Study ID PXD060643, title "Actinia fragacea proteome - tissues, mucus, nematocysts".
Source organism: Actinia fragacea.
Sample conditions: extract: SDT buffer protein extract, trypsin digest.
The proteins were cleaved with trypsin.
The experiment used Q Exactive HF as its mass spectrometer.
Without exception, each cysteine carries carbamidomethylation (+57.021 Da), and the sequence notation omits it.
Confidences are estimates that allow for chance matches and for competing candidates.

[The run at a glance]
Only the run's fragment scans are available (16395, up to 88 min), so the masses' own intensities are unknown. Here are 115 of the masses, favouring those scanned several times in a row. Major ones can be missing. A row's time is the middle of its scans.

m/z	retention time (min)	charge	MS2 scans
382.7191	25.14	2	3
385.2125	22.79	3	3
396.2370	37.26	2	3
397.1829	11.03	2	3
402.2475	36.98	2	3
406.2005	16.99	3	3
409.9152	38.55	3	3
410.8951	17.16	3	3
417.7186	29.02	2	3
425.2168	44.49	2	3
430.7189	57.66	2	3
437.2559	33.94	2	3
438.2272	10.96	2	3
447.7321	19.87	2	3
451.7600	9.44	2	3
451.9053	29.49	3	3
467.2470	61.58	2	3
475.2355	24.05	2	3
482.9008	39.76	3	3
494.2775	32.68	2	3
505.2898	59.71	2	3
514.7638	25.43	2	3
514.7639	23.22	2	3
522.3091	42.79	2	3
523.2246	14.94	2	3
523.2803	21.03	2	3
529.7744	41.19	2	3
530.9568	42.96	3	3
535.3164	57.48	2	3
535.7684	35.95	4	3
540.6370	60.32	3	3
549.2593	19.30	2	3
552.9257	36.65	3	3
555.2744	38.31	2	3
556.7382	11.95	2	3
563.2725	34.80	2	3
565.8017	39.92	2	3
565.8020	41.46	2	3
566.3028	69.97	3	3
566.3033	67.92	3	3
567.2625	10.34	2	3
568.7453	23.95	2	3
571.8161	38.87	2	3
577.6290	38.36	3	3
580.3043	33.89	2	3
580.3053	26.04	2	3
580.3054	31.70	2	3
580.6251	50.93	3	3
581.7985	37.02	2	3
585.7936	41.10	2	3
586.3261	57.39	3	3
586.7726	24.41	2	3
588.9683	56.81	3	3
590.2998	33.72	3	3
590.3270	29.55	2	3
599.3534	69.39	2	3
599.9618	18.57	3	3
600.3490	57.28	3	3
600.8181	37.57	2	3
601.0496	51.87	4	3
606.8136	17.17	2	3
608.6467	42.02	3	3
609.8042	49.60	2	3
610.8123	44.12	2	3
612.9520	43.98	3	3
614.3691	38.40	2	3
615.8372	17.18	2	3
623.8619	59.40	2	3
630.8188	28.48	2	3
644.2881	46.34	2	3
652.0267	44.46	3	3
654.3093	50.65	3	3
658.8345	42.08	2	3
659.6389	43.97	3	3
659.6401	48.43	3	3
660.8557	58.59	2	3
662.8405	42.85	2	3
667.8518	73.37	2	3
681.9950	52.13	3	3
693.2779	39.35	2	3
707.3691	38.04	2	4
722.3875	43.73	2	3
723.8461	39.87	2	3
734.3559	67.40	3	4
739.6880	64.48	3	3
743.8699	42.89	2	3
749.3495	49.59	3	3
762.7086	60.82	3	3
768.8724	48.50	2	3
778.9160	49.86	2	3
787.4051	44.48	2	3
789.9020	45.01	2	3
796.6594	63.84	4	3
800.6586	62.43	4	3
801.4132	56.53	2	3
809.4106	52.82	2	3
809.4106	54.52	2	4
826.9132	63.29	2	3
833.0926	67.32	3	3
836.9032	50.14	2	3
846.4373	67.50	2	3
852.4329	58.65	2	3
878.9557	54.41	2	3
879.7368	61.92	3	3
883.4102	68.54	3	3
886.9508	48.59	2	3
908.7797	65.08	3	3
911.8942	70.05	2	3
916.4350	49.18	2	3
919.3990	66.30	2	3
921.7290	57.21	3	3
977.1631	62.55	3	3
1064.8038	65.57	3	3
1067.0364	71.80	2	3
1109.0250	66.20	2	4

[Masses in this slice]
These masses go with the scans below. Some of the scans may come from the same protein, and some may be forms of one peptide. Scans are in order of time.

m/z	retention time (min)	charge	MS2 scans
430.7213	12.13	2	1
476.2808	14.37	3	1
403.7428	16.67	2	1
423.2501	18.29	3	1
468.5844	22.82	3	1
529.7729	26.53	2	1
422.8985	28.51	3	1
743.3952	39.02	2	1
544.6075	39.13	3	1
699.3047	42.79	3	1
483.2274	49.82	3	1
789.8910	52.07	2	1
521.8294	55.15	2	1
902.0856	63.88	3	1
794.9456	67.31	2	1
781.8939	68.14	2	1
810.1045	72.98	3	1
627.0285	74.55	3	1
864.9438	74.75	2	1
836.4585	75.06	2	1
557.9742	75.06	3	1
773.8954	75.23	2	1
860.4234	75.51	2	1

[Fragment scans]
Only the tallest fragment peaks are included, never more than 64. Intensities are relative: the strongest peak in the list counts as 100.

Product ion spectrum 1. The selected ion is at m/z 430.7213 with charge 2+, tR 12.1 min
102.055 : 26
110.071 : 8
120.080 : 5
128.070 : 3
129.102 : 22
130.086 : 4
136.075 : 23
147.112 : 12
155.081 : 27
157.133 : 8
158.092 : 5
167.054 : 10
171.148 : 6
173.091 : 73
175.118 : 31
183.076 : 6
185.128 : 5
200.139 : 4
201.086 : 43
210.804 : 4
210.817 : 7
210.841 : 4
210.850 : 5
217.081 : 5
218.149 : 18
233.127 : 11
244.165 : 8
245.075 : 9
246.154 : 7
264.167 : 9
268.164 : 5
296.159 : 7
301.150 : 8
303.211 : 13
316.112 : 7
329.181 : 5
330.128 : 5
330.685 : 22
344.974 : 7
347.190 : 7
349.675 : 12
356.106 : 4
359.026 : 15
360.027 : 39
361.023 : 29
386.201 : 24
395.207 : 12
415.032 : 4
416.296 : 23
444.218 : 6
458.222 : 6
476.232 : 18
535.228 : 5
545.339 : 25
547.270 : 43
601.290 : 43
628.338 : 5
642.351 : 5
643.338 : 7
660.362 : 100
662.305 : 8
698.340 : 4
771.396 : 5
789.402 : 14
Rank 1: EALAEEAK
P(correct): 99%
Matched peaks:
* 147.11 = y1
* 218.15 = y2
* 347.19 = y3
* 476.23 = y4
* 547.27 = y5
* 201.09 = b2
* 129.10 = y1-H2O
* 130.09 = y1-NH3
* 200.14 = y2-H2O
* 329.18 = y3-H2O
* 458.22 = y4-H2O
* 183.08 = b2-H2O
* 296.16 = b3-H2O
* 102.06 = a1
* 173.09 = a2
* 157.13 = int. AL-CO
* 185.13 = int. AL
* 330.13 = int. AEE

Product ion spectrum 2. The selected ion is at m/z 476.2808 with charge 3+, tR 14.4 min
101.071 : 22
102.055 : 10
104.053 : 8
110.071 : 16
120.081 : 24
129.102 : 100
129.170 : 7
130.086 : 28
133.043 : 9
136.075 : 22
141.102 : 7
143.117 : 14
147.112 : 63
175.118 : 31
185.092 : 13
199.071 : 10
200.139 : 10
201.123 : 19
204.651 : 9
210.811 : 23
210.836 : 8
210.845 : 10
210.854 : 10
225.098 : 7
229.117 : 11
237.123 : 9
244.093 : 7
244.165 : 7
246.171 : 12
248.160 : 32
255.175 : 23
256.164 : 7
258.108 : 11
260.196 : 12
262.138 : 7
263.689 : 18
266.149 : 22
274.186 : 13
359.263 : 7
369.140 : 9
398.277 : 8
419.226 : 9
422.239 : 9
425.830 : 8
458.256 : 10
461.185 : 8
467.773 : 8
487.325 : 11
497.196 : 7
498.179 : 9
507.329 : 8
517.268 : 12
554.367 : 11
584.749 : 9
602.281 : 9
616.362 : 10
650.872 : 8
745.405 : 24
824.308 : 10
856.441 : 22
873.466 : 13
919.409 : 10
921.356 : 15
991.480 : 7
Rank 1: KKPSIQEEQVIK
P(correct): 99%
Matched peaks:
* 147.11 = y1
* 260.20 = y2
* 359.26 = y3
* 487.33 = y4
* 244.17 = y4^2
* 616.36 = y5
* 745.41 = y6
* 873.47 = y7
* 129.10 = b2^2
* 554.37 = b5
* 130.09 = y1-NH3
* 856.44 = y7-NH3
* 101.07 = imm(Q)
* 102.06 = imm(E)

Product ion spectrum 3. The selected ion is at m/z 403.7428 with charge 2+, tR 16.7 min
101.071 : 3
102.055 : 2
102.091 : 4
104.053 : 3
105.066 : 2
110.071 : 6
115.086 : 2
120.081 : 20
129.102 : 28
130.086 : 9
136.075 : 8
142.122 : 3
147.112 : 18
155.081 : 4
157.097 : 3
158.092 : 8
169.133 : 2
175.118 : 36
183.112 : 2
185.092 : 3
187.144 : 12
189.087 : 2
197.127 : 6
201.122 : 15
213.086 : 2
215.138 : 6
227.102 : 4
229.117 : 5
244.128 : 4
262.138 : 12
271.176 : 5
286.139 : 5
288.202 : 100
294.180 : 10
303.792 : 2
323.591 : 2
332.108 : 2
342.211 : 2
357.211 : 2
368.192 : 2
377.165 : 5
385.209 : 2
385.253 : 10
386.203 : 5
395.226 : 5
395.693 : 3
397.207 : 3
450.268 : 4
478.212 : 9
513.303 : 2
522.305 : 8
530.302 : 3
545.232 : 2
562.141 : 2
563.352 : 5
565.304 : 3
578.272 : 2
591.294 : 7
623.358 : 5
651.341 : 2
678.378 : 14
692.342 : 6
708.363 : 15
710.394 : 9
Rank 1: KDIGVFK
P(correct): 98%
Matched peaks:
* 147.11 = y1
* 294.18 = y2
* 450.27 = y4
* 563.35 = y5
* 678.38 = y6
* 244.13 = b2
* 357.21 = b3
* 513.30 = b5
* 129.10 = y1-H2O
* 130.09 = y1-NH3
* 227.10 = b2-NH3
* 397.21 = b4-NH3
* 395.23 = precursor-NH3^2
* 120.08 = imm(F)

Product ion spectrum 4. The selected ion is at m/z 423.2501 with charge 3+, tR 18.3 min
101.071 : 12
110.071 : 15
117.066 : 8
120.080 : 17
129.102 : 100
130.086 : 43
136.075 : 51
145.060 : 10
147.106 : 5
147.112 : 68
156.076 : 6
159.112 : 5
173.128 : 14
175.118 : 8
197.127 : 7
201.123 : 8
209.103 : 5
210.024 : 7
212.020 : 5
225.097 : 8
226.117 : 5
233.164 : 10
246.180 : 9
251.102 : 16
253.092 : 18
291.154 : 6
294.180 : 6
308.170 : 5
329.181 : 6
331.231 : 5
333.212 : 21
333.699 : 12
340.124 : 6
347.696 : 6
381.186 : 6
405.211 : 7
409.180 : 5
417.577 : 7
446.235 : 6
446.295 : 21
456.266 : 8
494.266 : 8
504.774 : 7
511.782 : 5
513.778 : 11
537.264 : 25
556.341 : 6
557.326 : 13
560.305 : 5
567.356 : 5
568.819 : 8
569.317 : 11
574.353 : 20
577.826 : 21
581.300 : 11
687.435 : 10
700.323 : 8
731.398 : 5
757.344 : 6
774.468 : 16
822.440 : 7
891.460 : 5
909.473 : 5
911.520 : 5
Rank 1: LKDHSLQISVK
P(correct): 99%
Matched peaks:
* 147.11 = y1
* 246.18 = y2
* 333.21 = y3
* 446.30 = y4
* 574.35 = y5
* 687.44 = y6
* 774.47 = y7
* 911.52 = y8
* 456.27 = y8^2
* 513.78 = y9^2
* 577.83 = y10^2
* 494.27 = b4
* 581.30 = b5
* 291.15 = b5^2
* 347.70 = b6^2
* 822.44 = b7
* 511.78 = b9^2
* 129.10 = y1-H2O
* 130.09 = y1-NH3
* 556.34 = y5-H2O
* 557.33 = y5-NH3
* 504.77 = y9-H2O^2
* 568.82 = y10-H2O^2
* 569.32 = y10-NH3^2
* 417.58 = precursor-NH3^3
* 173.13 = int. SL-CO
* 201.12 = int. SL
* 225.10 = int. HS
* 253.09 = int. DH
* 329.18 = int. SLQ
* 340.12 = int. DHS
* 381.19 = int. KDH
* 101.07 = imm(Q)
* 110.07 = imm(H)

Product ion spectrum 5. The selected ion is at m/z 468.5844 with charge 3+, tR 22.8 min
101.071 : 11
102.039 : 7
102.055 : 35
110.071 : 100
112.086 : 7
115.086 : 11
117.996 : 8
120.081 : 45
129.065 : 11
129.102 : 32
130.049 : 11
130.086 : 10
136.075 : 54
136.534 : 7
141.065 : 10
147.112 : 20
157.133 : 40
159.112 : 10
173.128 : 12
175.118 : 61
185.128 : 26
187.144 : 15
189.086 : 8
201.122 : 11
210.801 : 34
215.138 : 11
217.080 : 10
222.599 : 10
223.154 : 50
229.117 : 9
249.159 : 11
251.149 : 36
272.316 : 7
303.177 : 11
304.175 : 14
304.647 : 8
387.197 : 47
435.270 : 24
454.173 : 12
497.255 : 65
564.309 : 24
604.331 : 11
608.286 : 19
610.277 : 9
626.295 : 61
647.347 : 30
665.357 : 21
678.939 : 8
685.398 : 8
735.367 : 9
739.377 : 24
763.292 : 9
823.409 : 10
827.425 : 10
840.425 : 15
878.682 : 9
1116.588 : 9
Rank 1: HIALETLEGHQR
P(correct): 99%
Matched peaks:
* 175.12 = y1
* 303.18 = y2
* 497.26 = y4
* 626.30 = y5
* 739.38 = y6
* 840.43 = y7
* 251.15 = b2
* 435.27 = b4
* 564.31 = b5
* 665.36 = b6
* 608.29 = y5-H2O
* 304.65 = y5-H2O^2
* 304.18 = b3-H2O
* 647.35 = b6-H2O
* 223.15 = a2
* 157.13 = int. IA-CO
* 185.13 = int. IA
* 187.14 = int. TL-CO
* 215.14 = int. TL
* 101.07 = imm(Q)
* 102.06 = imm(E)
* 110.07 = imm(H)
* 112.09 = imm(R-NH3)

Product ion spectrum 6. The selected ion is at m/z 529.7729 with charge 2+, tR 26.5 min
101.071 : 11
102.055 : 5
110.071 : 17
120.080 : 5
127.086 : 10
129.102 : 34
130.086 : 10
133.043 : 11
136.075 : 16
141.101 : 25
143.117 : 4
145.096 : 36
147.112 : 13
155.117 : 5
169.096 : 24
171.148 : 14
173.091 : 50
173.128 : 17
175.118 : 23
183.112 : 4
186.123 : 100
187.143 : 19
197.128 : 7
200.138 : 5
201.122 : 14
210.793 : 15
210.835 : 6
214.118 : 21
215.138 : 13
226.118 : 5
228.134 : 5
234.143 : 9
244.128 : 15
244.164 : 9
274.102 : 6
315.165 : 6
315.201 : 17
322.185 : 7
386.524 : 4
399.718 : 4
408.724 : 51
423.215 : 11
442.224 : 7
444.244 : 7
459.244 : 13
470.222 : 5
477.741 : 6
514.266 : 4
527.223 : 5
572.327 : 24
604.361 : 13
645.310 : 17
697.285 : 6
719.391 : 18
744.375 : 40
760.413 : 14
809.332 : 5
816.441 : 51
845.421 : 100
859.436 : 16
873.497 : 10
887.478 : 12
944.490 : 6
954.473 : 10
Rank 1: NVTGDLHFR
P(correct): 99%
Matched peaks:
* 175.12 = y1
* 322.19 = y2
* 459.24 = y3
* 572.33 = y4
* 744.38 = y6
* 845.42 = y7
* 423.22 = y7^2
* 944.49 = y8
* 214.12 = b2
* 315.17 = b3
* 186.12 = a2
* 274.10 = int. TGD
* 110.07 = imm(H)
* 120.08 = imm(F)

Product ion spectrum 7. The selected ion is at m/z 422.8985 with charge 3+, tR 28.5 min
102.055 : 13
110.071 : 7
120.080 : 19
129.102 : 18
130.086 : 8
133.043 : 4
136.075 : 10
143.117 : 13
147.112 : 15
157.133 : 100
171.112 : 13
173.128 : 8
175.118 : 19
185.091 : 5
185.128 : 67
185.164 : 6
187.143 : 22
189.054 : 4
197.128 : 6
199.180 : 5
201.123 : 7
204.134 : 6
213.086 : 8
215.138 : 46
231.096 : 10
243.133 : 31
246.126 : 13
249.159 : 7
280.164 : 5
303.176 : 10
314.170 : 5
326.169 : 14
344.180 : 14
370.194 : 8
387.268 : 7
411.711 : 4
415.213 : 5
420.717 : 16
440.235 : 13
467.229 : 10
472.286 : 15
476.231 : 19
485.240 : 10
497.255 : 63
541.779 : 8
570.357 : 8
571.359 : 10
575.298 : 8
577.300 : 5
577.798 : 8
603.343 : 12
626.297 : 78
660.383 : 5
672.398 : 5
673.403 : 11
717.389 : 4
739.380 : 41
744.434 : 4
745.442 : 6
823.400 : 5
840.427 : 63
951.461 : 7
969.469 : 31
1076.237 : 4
Relative to scan 5, the neutral mass is about 137.06 Da lighter. Recurring here: that scan's y1, y2, y4, y5, y6 and y7.
Rank 1: IALETLEGHQR
P(correct): 99%
Matched peaks:
* 175.12 = y1
* 303.18 = y2
* 440.24 = y3
* 497.26 = y4
* 626.30 = y5
* 739.38 = y6
* 370.19 = y6^2
* 840.43 = y7
* 420.72 = y7^2
* 969.47 = y8
* 485.24 = y8^2
* 541.78 = y9^2
* 577.30 = y10^2
* 185.13 = b2
* 823.40 = y7-NH3
* 411.71 = y7-H2O^2
* 951.46 = y8-H2O
* 476.23 = y8-H2O^2
* 157.13 = a2
* 187.14 = int. TL-CO
* 197.13 = int. TL-H2O
* 213.09 = int. ET-H2O
* 215.14 = int. TL
* 231.10 = int. ET
* 243.13 = int. LE
* 314.17 = int. ALE
* 326.17 = int. LET-H2O
* 344.18 = int. LET
* 415.21 = int. ALET
* 102.06 = imm(E)
* 110.07 = imm(H)

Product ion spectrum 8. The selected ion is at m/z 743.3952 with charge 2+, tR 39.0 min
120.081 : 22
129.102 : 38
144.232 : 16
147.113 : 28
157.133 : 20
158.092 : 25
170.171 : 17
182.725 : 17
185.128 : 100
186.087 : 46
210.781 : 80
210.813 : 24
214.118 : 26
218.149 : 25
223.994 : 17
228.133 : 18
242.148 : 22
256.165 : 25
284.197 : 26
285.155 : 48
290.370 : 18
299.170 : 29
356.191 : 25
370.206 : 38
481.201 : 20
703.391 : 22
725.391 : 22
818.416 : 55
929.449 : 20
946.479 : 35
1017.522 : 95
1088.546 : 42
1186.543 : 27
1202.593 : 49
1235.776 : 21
Rank 1: LAVNAAQDSADLVAK
P(correct): 90%
Matched peaks:
* 147.11 = y1
* 218.15 = y2
* 703.39 = y7
* 818.42 = y8
* 946.48 = y9
* 1017.52 = y10
* 1088.55 = y11
* 1202.59 = y12
* 185.13 = b2
* 284.20 = b3
* 129.10 = y1-H2O
* 929.45 = y9-NH3
* 157.13 = a2
* 158.09 = int. NA-CO
* 186.09 = int. NA
* 214.12 = int. VN
* 285.16 = int. AVN
* 356.19 = int. AVNA

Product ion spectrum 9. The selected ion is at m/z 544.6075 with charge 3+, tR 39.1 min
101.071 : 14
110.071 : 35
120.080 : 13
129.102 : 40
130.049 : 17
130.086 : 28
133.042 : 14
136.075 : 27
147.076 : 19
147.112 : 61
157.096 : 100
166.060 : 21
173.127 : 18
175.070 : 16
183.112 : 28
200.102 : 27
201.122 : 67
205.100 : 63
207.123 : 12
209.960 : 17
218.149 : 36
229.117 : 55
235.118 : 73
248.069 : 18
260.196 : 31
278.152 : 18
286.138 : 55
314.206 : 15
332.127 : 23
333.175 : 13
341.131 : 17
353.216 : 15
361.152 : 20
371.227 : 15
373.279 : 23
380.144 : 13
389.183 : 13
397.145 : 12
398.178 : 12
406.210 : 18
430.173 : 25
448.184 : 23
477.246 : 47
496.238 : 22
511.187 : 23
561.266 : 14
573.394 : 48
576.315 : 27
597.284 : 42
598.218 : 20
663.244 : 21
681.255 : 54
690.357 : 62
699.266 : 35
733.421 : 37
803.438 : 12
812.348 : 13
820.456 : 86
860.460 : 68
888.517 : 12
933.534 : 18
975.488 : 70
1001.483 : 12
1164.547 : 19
Rank 1: DSGHNSTLSCSLILK
P(correct): 99%
Matched peaks:
* 147.11 = y1
* 260.20 = y2
* 373.28 = y3
* 573.39 = y5
* 733.42 = y6
* 820.46 = y7
* 933.53 = y8
* 397.15 = b4
* 511.19 = b5
* 598.22 = b6
* 699.27 = b7
* 812.35 = b8
* 129.10 = y1-H2O
* 130.09 = y1-NH3
* 681.26 = b7-H2O
* 341.13 = b7-H2O^2
* 175.07 = a2
* 314.21 = int. SLI
* 361.15 = int. LSC
* 448.18 = int. LSCS
* 110.07 = imm(H)
* 133.04 = imm(C(cam))

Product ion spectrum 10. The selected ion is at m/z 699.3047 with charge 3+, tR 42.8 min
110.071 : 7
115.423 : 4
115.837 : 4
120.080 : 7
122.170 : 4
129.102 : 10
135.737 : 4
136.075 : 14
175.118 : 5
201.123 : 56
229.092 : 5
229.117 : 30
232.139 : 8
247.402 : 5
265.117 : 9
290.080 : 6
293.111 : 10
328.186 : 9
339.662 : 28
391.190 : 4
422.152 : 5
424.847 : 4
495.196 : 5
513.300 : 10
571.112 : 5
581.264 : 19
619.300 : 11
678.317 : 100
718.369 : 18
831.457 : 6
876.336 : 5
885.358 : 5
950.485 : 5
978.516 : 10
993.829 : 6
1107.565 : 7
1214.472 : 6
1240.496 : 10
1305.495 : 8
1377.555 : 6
Rank 1: DLVNNYHCECIPGYEGR
P(correct): 99%
Matched peaks:
* 175.12 = y1
* 232.14 = y2
* 581.26 = y5
* 678.32 = y6
* 339.66 = y6^2
* 1240.50 = y10
* 1377.56 = y11
* 229.12 = b2
* 328.19 = b3
* 1305.50 = b10
* 876.34 = y14-NH3^2
* 201.12 = a2
* 229.09 = int. NN
* 265.12 = int. YE-CO
* 290.08 = int. CE
* 293.11 = int. YE
* 110.07 = imm(H)
* 136.08 = imm(Y)

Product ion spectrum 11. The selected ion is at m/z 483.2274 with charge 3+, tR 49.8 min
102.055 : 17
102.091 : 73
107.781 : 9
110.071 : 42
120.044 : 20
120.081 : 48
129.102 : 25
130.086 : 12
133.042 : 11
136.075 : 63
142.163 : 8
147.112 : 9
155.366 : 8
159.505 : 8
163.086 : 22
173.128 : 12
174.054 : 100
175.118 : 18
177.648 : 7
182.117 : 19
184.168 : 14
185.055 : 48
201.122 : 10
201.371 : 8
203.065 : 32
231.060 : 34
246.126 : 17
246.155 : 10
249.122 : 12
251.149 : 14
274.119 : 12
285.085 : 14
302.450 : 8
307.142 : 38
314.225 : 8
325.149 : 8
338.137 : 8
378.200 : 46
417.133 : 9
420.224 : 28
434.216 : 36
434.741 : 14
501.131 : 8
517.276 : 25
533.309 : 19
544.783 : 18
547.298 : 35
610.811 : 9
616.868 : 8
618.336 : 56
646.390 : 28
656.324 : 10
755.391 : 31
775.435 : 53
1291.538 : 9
Rank 1: DDEGYLHALGMAR
P(correct): 99%
Matched peaks:
* 175.12 = y1
* 246.16 = y2
* 434.22 = y4
* 547.30 = y5
* 618.34 = y6
* 755.39 = y7
* 378.20 = y7^2
* 434.74 = y8^2
* 544.78 = y10^2
* 231.06 = b2
* 203.07 = a2
* 102.06 = imm(E)
* 110.07 = imm(H)
* 136.08 = imm(Y)

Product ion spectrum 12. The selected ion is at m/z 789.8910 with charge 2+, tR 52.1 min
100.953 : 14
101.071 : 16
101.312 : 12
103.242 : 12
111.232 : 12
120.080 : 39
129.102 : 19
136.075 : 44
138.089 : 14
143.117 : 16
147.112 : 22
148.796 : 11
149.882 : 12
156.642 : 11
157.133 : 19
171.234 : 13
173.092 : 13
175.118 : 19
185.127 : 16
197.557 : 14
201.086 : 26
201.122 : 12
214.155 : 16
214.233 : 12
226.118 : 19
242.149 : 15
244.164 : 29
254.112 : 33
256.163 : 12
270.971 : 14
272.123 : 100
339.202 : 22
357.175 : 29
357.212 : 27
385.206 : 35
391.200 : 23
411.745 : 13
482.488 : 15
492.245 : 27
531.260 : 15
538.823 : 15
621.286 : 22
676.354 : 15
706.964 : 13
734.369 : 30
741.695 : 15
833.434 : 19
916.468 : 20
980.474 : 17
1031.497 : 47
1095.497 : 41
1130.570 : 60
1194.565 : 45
Rank 1: EAAIVDM[+15.9949]VLETM[+15.9949]PK
P(correct): 99%
Matched peaks:
* 147.11 = y1
* 244.16 = y2
* 391.20 = y3
* 492.25 = y4
* 621.29 = y5
* 734.37 = y6
* 833.43 = y7
* 980.47 = y8
* 1095.50 = y9
* 1194.57 = y10
* 201.09 = b2
* 272.12 = b3
* 385.21 = b4
* 129.10 = y1-H2O
* 1031.50 = y9-CH4SO
* 1130.57 = y10-CH4SO
* 254.11 = b3-H2O
* 173.09 = a2
* 357.21 = a4
* 256.16 = int. AAI

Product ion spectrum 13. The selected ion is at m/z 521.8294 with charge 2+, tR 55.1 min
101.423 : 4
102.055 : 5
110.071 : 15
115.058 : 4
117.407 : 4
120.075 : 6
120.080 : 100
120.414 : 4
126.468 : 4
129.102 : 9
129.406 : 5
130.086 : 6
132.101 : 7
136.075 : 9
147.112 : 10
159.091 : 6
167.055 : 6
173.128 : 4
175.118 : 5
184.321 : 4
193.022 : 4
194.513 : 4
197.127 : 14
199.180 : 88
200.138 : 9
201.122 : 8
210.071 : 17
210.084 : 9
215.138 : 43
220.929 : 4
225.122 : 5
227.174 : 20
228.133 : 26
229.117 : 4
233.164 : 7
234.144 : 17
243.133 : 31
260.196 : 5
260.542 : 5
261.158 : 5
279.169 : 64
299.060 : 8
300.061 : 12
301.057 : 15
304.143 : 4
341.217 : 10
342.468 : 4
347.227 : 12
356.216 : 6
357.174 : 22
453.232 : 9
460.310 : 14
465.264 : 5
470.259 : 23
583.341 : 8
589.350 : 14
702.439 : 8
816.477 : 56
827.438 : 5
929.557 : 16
Rank 1: IINLELLSK
P(correct): 99%
Matched peaks:
* 147.11 = y1
* 234.14 = y2
* 347.23 = y3
* 460.31 = y4
* 589.35 = y5
* 702.44 = y6
* 816.48 = y7
* 929.56 = y8
* 227.17 = b2
* 341.22 = b3
* 583.34 = b5
* 129.10 = y1-H2O
* 130.09 = y1-NH3
* 199.18 = a2
* 356.22 = int. LEL
* 357.17 = int. NLE
* 470.26 = int. INLE
* 102.06 = imm(E)

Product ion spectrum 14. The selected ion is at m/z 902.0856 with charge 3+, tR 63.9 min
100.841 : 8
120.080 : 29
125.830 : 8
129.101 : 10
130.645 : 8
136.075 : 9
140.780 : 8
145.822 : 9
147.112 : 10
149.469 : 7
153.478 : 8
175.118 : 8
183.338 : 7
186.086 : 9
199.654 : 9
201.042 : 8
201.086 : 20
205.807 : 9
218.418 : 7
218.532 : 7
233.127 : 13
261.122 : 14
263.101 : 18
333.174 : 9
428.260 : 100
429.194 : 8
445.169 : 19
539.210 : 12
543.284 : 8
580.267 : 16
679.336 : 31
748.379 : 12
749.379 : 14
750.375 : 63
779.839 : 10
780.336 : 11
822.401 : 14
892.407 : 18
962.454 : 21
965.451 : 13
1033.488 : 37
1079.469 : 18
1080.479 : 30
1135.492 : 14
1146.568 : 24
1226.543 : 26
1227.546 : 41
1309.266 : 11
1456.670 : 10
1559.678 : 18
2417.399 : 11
Rank 1: [+42.0106]-ASLHEVAPDALPYYDQGYEDPGVR
P(correct): 99%
Matched peaks:
* 175.12 = y1
* 428.26 = y4
* 543.28 = y5
* 892.41 = y8
* 1135.49 = y10
* 779.84 = y13^2
* 201.09 = b2
* 580.27 = b5
* 679.34 = b6
* 750.38 = b7
* 962.45 = b9
* 1033.49 = b10
* 1146.57 = b11
* 186.09 = int. QG
* 233.13 = int. PY-CO
* 261.12 = int. PY
* 539.21 = int. PYYD
* 136.08 = imm(Y)
* 780.34 = y13^2 iso1

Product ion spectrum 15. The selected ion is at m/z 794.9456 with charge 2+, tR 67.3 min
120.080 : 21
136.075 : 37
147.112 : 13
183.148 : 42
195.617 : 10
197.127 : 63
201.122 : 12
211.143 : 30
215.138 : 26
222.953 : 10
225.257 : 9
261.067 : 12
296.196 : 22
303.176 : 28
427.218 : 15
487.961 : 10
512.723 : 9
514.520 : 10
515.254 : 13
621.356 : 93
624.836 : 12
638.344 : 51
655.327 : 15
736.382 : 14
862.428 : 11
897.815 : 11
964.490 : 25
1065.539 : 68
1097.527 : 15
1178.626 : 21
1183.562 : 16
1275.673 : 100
Rank 1: ITVPLTDIDPYTLK
P(correct): 99%
Matched peaks:
* 147.11 = y1
* 621.36 = y5
* 736.38 = y6
* 964.49 = y8
* 1065.54 = y9
* 1178.63 = y10
* 1275.67 = y11
* 638.34 = y11^2
* 215.14 = b2
* 197.13 = b2-H2O
* 296.20 = b3-H2O
* 183.15 = int. PL-CO
* 201.12 = int. TV
* 211.14 = int. PL
* 427.22 = int. PLTD
* 655.33 = int. PLTDID
* 136.08 = imm(Y)

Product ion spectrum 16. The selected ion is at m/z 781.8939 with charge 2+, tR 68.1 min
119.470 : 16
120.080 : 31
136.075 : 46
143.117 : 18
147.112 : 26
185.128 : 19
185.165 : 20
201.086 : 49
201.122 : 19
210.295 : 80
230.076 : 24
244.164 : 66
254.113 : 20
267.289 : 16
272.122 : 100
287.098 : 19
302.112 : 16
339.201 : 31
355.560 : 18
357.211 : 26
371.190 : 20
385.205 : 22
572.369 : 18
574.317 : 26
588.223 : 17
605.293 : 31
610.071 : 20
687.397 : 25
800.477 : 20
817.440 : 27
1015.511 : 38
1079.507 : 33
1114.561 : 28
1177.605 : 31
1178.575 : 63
Compared with scan 12, this peptide measures about 15.99 Da lighter. Shared peaks include scan 12's b2, b3, b4, y1 and y2. Shifted by that mass: that scan's y5 to 605.29, y7 to 817.44, y9 to 1079.51, y10 to 1178.58.
Rank 1: EAAIVDM[+15.9949]VLETMPK
P(correct): 99%
Matched peaks:
* 147.11 = y1
* 244.16 = y2
* 605.29 = y5
* 817.44 = y7
* 1079.51 = y9
* 1178.58 = y10
* 201.09 = b2
* 272.12 = b3
* 385.21 = b4
* 1015.51 = y9-CH4SO
* 254.11 = b3-H2O
* 357.21 = a4
* 185.13 = int. AI

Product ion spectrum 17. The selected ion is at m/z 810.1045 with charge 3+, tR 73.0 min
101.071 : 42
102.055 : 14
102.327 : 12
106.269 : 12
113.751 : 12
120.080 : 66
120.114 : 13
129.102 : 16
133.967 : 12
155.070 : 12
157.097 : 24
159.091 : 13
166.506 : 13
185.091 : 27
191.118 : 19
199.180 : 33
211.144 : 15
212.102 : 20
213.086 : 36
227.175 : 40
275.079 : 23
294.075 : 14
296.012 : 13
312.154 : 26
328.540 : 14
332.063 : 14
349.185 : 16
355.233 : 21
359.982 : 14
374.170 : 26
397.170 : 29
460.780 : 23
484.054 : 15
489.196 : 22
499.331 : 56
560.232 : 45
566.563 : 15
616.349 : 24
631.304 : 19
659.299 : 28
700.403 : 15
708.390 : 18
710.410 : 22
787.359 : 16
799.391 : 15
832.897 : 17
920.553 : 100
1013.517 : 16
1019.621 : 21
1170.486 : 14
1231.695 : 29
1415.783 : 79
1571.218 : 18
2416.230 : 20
Rank 1: IIQPEFDAVPSPDVPIAILEHK
P(correct): 90%
Matched peaks:
* 710.41 = y6
* 920.55 = y8
* 460.78 = y8^2
* 1019.62 = y9
* 1231.70 = y11
* 616.35 = y11^2
* 1415.78 = y13
* 708.39 = y13^2
* 227.18 = b2
* 355.23 = b3
* 1013.52 = b9
* 129.10 = y1-H2O
* 199.18 = a2
* 312.15 = int. PDV
* 374.17 = int. PEF
* 397.17 = int. PSPD
* 489.20 = int. PEFD
* 560.23 = int. PEFDA
* 659.30 = int. PEFDAV
* 101.07 = imm(Q)
* 102.06 = imm(E)
* 120.08 = imm(F)

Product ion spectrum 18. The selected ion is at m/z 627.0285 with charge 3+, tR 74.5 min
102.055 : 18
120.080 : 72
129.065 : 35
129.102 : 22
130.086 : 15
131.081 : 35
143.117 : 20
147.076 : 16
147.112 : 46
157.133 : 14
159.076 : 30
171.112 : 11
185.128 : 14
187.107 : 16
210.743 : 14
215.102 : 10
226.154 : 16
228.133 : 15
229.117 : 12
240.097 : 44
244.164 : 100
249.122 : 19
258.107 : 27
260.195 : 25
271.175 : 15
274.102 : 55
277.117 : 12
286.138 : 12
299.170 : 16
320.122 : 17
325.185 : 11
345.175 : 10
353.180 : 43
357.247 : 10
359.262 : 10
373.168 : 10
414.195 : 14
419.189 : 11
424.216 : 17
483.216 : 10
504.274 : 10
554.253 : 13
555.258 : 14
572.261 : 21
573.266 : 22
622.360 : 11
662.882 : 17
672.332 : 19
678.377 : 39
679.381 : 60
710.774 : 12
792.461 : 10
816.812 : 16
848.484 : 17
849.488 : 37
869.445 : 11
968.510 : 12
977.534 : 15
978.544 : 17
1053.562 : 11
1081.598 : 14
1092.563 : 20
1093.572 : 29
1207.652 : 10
Rank 1: EQLAIAEFAHSLLVIPK
P(correct): 90%
Matched peaks:
* 147.11 = y1
* 244.16 = y2
* 357.25 = y3
* 662.88 = y12^2
* 258.11 = b2
* 129.10 = y1-H2O
* 130.09 = y1-NH3
* 226.15 = y2-H2O
* 240.10 = b2-H2O
* 353.18 = b3-H2O
* 424.22 = b4-H2O
* 102.06 = a1
* 419.19 = int. AEFA
* 120.08 = imm(F)
Likely interfering peptide: SADVAGAVIDGAGLGFDVLK, 3+, precursor 625.67. Ions: b2 159.08, y2 260.20, b3 274.10, y3 359.26, b4 373.17, b7 572.26, y6 678.38, y8 848.48

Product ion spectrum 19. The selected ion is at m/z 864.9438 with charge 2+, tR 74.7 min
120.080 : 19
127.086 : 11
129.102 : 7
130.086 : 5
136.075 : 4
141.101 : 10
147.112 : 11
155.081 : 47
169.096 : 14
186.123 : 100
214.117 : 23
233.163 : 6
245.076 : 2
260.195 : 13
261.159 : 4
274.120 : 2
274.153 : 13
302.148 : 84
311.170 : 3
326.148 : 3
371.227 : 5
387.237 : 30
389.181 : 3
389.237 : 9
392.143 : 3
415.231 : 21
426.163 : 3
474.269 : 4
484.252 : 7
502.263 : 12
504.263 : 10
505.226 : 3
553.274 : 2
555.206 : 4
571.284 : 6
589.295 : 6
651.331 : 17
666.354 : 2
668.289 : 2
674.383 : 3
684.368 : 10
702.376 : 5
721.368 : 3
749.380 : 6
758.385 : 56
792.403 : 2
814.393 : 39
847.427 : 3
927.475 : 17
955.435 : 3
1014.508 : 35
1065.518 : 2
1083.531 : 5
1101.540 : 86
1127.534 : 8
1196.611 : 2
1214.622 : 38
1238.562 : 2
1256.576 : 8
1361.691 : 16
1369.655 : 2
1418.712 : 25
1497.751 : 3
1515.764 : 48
Rank 1: NVPGFLSSIYFDELK
P(correct): 99%
Matched peaks:
* 147.11 = y1
* 260.20 = y2
* 389.24 = y3
* 504.26 = y4
* 651.33 = y5
* 814.39 = y6
* 927.48 = y7
* 1014.51 = y8
* 1101.54 = y9
* 1214.62 = y10
* 1361.69 = y11
* 1418.71 = y12
* 1515.76 = y13
* 758.39 = y13^2
* 214.12 = b2
* 311.17 = b3
* 129.10 = y1-H2O
* 130.09 = y1-NH3
* 371.23 = y3-H2O
* 1083.53 = y9-H2O
* 1196.61 = y10-H2O
* 1497.75 = y13-H2O
* 749.38 = y13-H2O^2
* 186.12 = a2
* 127.09 = int. PG-CO
* 155.08 = int. PG
* 233.16 = int. FL-CO
* 245.08 = int. DE
* 261.16 = int. FL
* 302.15 = int. PGF
* 392.14 = int. FDE
* 415.23 = int. PGFL
* 426.16 = int. YFD
* 502.26 = int. PGFLS
* 505.23 = int. FDEL
* 555.21 = int. YFDE
* 589.30 = int. PGFLSS
* 120.08 = imm(F)
* 136.08 = imm(Y)

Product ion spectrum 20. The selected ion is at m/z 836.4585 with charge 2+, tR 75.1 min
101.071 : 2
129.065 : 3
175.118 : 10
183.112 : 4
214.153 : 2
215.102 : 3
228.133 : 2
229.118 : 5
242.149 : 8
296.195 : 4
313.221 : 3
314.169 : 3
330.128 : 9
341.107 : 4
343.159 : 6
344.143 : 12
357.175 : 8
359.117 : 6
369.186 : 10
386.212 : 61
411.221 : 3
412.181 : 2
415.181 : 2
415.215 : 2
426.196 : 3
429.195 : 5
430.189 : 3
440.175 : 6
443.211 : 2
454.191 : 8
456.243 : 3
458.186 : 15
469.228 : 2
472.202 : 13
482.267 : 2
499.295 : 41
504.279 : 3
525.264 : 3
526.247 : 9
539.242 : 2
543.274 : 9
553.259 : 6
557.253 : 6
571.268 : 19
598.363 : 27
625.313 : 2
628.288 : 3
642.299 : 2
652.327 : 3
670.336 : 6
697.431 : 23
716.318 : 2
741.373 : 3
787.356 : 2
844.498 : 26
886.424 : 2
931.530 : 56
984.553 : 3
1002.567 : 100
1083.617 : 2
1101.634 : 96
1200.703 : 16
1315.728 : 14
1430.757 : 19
Rank 1: GAIDDVVASFVVLPNR
P(correct): 99%
Matched peaks:
* 175.12 = y1
* 386.21 = y3
* 499.30 = y4
* 598.36 = y5
* 697.43 = y6
* 844.50 = y7
* 931.53 = y8
* 1002.57 = y9
* 1101.63 = y10
* 1200.70 = y11
* 1315.73 = y12
* 1430.76 = y13
* 129.07 = b2
* 242.15 = b3
* 357.18 = b4
* 472.20 = b5
* 571.27 = b6
* 670.34 = b7
* 741.37 = b8
* 369.19 = y3-NH3
* 482.27 = y4-NH3
* 984.55 = y9-H2O
* 1083.62 = y10-H2O
* 454.19 = b5-H2O
* 553.26 = b6-H2O
* 652.33 = b7-H2O
* 101.07 = a2
* 214.15 = a3
* 543.27 = a6
* 215.10 = int. DV
* 229.12 = int. ID
* 314.17 = int. DVV
* 330.13 = int. DDV
* 344.14 = int. IDD
* 415.18 = int. AIDD
* 429.20 = int. DDVV
* 443.21 = int. IDDV

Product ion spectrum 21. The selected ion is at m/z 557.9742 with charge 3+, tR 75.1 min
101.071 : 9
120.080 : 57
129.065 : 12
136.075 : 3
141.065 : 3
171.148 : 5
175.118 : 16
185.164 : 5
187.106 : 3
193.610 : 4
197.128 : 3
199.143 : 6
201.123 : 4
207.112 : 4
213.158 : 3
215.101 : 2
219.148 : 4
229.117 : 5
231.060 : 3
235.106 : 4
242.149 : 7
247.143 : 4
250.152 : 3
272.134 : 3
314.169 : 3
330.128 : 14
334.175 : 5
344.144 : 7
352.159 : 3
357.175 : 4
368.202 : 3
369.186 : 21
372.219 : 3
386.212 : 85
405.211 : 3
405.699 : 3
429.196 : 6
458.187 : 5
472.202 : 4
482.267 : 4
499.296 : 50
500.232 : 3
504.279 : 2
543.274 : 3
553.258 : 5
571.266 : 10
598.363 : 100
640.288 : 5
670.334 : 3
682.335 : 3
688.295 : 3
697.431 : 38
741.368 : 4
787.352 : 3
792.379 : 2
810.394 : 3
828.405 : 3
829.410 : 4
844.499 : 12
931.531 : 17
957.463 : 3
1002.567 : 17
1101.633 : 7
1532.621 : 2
Same neutral mass as scan 20, in a different charge state and at about the same time. The peaks in common include that scan's y3, y4, y5, y6, y7, y8, y9 and y10.
Rank 1: GAIDDVVASFVVLPNR
P(correct): 99%
Matched peaks:
* 175.12 = y1
* 386.21 = y3
* 193.61 = y3^2
* 499.30 = y4
* 250.15 = y4^2
* 598.36 = y5
* 697.43 = y6
* 844.50 = y7
* 931.53 = y8
* 1002.57 = y9
* 1101.63 = y10
* 129.07 = b2
* 242.15 = b3
* 357.18 = b4
* 472.20 = b5
* 571.27 = b6
* 670.33 = b7
* 741.37 = b8
* 828.41 = b9
* 272.13 = y2-NH3
* 368.20 = y3-H2O
* 369.19 = y3-NH3
* 482.27 = y4-NH3
* 553.26 = b6-H2O
* 810.39 = b9-H2O
* 957.46 = b10-H2O
* 101.07 = a2
* 543.27 = a6
* 171.15 = int. VV-CO
* 185.16 = int. VL-CO
* 187.11 = int. DV-CO
* 199.14 = int. VV
* 201.12 = int. ID-CO
* 207.11 = int. SF-CO
* 213.16 = int. VL
* 215.10 = int. DV
* 219.15 = int. FV-CO
* 229.12 = int. ID
* 231.06 = int. DD
* 235.11 = int. SF
* 247.14 = int. FV
* 314.17 = int. DVV
* 330.13 = int. DDV
* 334.18 = int. SFV
* 344.14 = int. IDD
* 405.21 = int. VASF
* 429.20 = int. DDVV
* 120.08 = imm(F)

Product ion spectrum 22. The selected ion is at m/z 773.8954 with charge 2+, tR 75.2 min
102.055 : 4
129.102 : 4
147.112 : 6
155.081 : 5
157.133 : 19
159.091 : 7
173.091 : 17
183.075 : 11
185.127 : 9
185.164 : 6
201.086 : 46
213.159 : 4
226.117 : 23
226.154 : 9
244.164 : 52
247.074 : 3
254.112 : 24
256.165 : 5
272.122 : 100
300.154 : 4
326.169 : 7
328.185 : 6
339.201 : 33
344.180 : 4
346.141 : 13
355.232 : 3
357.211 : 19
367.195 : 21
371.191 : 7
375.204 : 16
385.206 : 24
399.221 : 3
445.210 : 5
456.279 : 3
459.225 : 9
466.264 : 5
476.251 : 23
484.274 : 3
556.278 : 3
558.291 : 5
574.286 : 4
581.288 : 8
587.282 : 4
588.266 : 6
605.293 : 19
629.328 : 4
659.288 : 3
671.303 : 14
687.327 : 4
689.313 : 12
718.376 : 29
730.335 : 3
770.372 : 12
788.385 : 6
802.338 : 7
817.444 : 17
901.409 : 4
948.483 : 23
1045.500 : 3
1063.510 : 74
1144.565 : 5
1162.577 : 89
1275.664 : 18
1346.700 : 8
Relative to scan 16, the neutral mass is about 16.00 Da lighter. Shared peaks include that scan's b2, b3, b4, y1, y2, y5 and y7. Moved by the same mass: scan 16's y9 to 1063.51, y10 to 1162.58.
Rank 1: EAAIVDMVLETMPK
P(correct): 99%
Matched peaks:
* 147.11 = y1
* 244.16 = y2
* 375.20 = y3
* 476.25 = y4
* 605.29 = y5
* 718.38 = y6
* 817.44 = y7
* 948.48 = y8
* 1063.51 = y9
* 1162.58 = y10
* 1275.66 = y11
* 1346.70 = y12
* 201.09 = b2
* 272.12 = b3
* 385.21 = b4
* 484.27 = b5
* 730.34 = b7
* 129.10 = y1-H2O
* 226.15 = y2-H2O
* 459.23 = y4-NH3
* 587.28 = y5-H2O
* 588.27 = y5-NH3
* 1045.50 = y9-H2O
* 1144.57 = y10-H2O
* 629.33 = y11-H2O^2
* 183.08 = b2-H2O
* 254.11 = b3-H2O
* 367.20 = b4-H2O
* 466.26 = b5-H2O
* 581.29 = b6-H2O
* 102.06 = a1
* 173.09 = a2
* 357.21 = a4
* 456.28 = a5
* 157.13 = int. AI-CO
* 185.13 = int. AI
* 185.16 = int. IV-CO
* 213.16 = int. IV
* 247.07 = int. DM
* 256.17 = int. AAI
* 326.17 = int. LET-H2O
* 328.19 = int. IVD
* 344.18 = int. LET
* 346.14 = int. VDM
* 355.23 = int. AAIV
* 399.22 = int. AIVD
* 445.21 = int. VDMV

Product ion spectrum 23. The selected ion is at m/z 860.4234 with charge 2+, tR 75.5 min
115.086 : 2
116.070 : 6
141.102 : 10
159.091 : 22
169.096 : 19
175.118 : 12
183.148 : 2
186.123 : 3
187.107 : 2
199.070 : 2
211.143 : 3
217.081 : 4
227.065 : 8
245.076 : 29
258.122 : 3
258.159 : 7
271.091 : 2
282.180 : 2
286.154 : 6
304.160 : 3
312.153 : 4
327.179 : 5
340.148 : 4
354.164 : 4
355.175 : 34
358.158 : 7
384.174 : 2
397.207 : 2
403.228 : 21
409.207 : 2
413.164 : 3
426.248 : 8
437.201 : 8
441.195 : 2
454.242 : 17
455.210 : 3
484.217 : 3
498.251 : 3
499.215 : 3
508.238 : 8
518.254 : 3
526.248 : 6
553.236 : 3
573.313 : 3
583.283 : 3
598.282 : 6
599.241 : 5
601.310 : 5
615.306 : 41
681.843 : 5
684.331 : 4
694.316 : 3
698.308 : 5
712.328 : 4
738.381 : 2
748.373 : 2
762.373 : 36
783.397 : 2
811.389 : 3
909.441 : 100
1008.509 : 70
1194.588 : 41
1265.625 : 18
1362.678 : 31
Rank 1: EDLPAWVFFPDVER
P(correct): 99%
Matched peaks:
* 175.12 = y1
* 304.16 = y2
* 403.23 = y3
* 518.25 = y4
* 615.31 = y5
* 762.37 = y6
* 909.44 = y7
* 1008.51 = y8
* 1194.59 = y9
* 1265.63 = y10
* 1362.68 = y11
* 681.84 = y11^2
* 738.38 = y12^2
* 245.08 = b2
* 358.16 = b3
* 455.21 = b4
* 526.25 = b5
* 712.33 = b6
* 811.39 = b7
* 598.28 = y5-NH3
* 227.07 = b2-H2O
* 340.15 = b3-H2O
* 437.20 = b4-H2O
* 508.24 = b5-H2O
* 694.32 = b6-H2O
* 217.08 = a2
* 498.25 = a5
* 684.33 = a6
* 783.40 = a7
* 141.10 = int. PA-CO
* 169.10 = int. PA
* 183.15 = int. LP-CO
* 211.14 = int. LP
* 258.12 = int. AW
* 258.16 = int. WV-CO
* 282.18 = int. LPA
* 286.15 = int. WV
* 312.15 = int. PDV
* 355.18 = int. PAW
* 397.21 = int. DLPA
* 441.20 = int. PDVE
* 454.24 = int. PAWV
* 601.31 = int. PAWVF
* 748.37 = int. PAWVFF
* 159.09 = imm(W)

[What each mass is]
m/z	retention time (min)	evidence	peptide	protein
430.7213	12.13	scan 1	EALAEEAK	Flotillin-1-like (A0A6P8JF55)
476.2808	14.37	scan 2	KKPSIQEEQVIK	Dolichyl-diphosphooligosaccharide--protein glycosyltransferase subunit 2 (A0A6P8HJS3)
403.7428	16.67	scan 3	KDIGVFK	Extended synaptotagmin-2-A-like isoform X1 (A0A6P8IIN0)
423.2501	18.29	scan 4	LKDHSLQISVK	Extended synaptotagmin-2-A-like isoform X1 (A0A6P8IIN0)
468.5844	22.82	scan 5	HIALETLEGHQR	Flotillin-1-like (A0A6P8JF55)
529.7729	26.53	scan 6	NVTGDLHFR	Extended synaptotagmin-2-A-like isoform X1 (A0A6P8IIN0)
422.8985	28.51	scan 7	IALETLEGHQR	Flotillin-1-like (A0A6P8JF55)
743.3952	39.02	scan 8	LAVNAAQDSADLVAK	T-complex protein 1 subunit alpha (A0A6P8H3E5)
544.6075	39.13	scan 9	DSGHNSTLSCSLILK	Extended synaptotagmin-2-A-like isoform X1 (A0A6P8IIN0)
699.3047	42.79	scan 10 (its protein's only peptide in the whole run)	DLVNNYHCECIPGYEGR	Fibropellin-1-like (A0A6P8IHM8) (rests on one peptide)
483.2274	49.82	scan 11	DDEGYLHALGMAR	Flotillin-1-like (A0A6P8JF55)
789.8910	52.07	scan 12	EAAIVDM[+15.9949]VLETM[+15.9949]PK	Flotillin-1-like (A0A6P8JF55)
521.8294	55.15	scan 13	IINLELLSK	Pre-mRNA-splicing factor SPF27 (A0A6P8IZ86)
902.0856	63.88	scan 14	[+42.0106]-ASLHEVAPDALPYYDQGYEDPGVR	Pre-mRNA-splicing factor SPF27 (A0A6P8IZ86)
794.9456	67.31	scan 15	ITVPLTDIDPYTLK	Extended synaptotagmin-2-A-like isoform X1 (A0A6P8IIN0)
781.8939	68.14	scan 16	EAAIVDM[+15.9949]VLETMPK	Flotillin-1-like (A0A6P8JF55)
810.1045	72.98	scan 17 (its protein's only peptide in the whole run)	IIQPEFDAVPSPDVPIAILEHK	legumain (A0A6P8ICH8) (rests on one peptide)
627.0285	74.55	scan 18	EQLAIAEFAHSLLVIPK	T-complex protein 1 subunit alpha (A0A6P8H3E5)
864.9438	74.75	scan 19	NVPGFLSSIYFDELK	Extended synaptotagmin-2-A-like isoform X1 (A0A6P8IIN0)
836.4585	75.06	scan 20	GAIDDVVASFVVLPNR	Extended synaptotagmin-2-A-like isoform X1 (A0A6P8IIN0)
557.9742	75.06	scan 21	GAIDDVVASFVVLPNR	Extended synaptotagmin-2-A-like isoform X1 (A0A6P8IIN0)
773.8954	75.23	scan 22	EAAIVDMVLETMPK	Flotillin-1-like (A0A6P8JF55)
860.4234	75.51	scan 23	EDLPAWVFFPDVER	Extended synaptotagmin-2-A-like isoform X1 (A0A6P8IIN0)

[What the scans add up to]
- Scans 1, 5, 7, 11, 12, 16 and 22: 5 peptides of Flotillin-1-like (LOC116308665, A0A6P8JF55, Actinia tenebrosa). These scans cover residues 100-111, 158-170, 193-200 and 352-365 of its 428 residues.
- Scans 3, 4, 6, 9, 15, 19, 20, 21 and 23: 8 peptides of Extended synaptotagmin-2-A-like isoform X1 (LOC116301742, A0A6P8IIN0, Actinia tenebrosa). These scans cover residues 117-130, 164-178, 284-313, 334-340, 567-581, 639-647 and 720-730 of its 772 residues.
- Scans 8 and 18: 2 peptides of T-complex protein 1 subunit alpha (LOC116288248, A0A6P8H3E5, Actinia tenebrosa). These scans cover residues 440-456 and 458-472 of its 559 residues.
- Scans 13 and 14: 2 peptides of Pre-mRNA-splicing factor SPF27 (LOC116305358, A0A6P8IZ86, Actinia tenebrosa). These scans cover residues 2-25 and 117-125 of its 217 residues.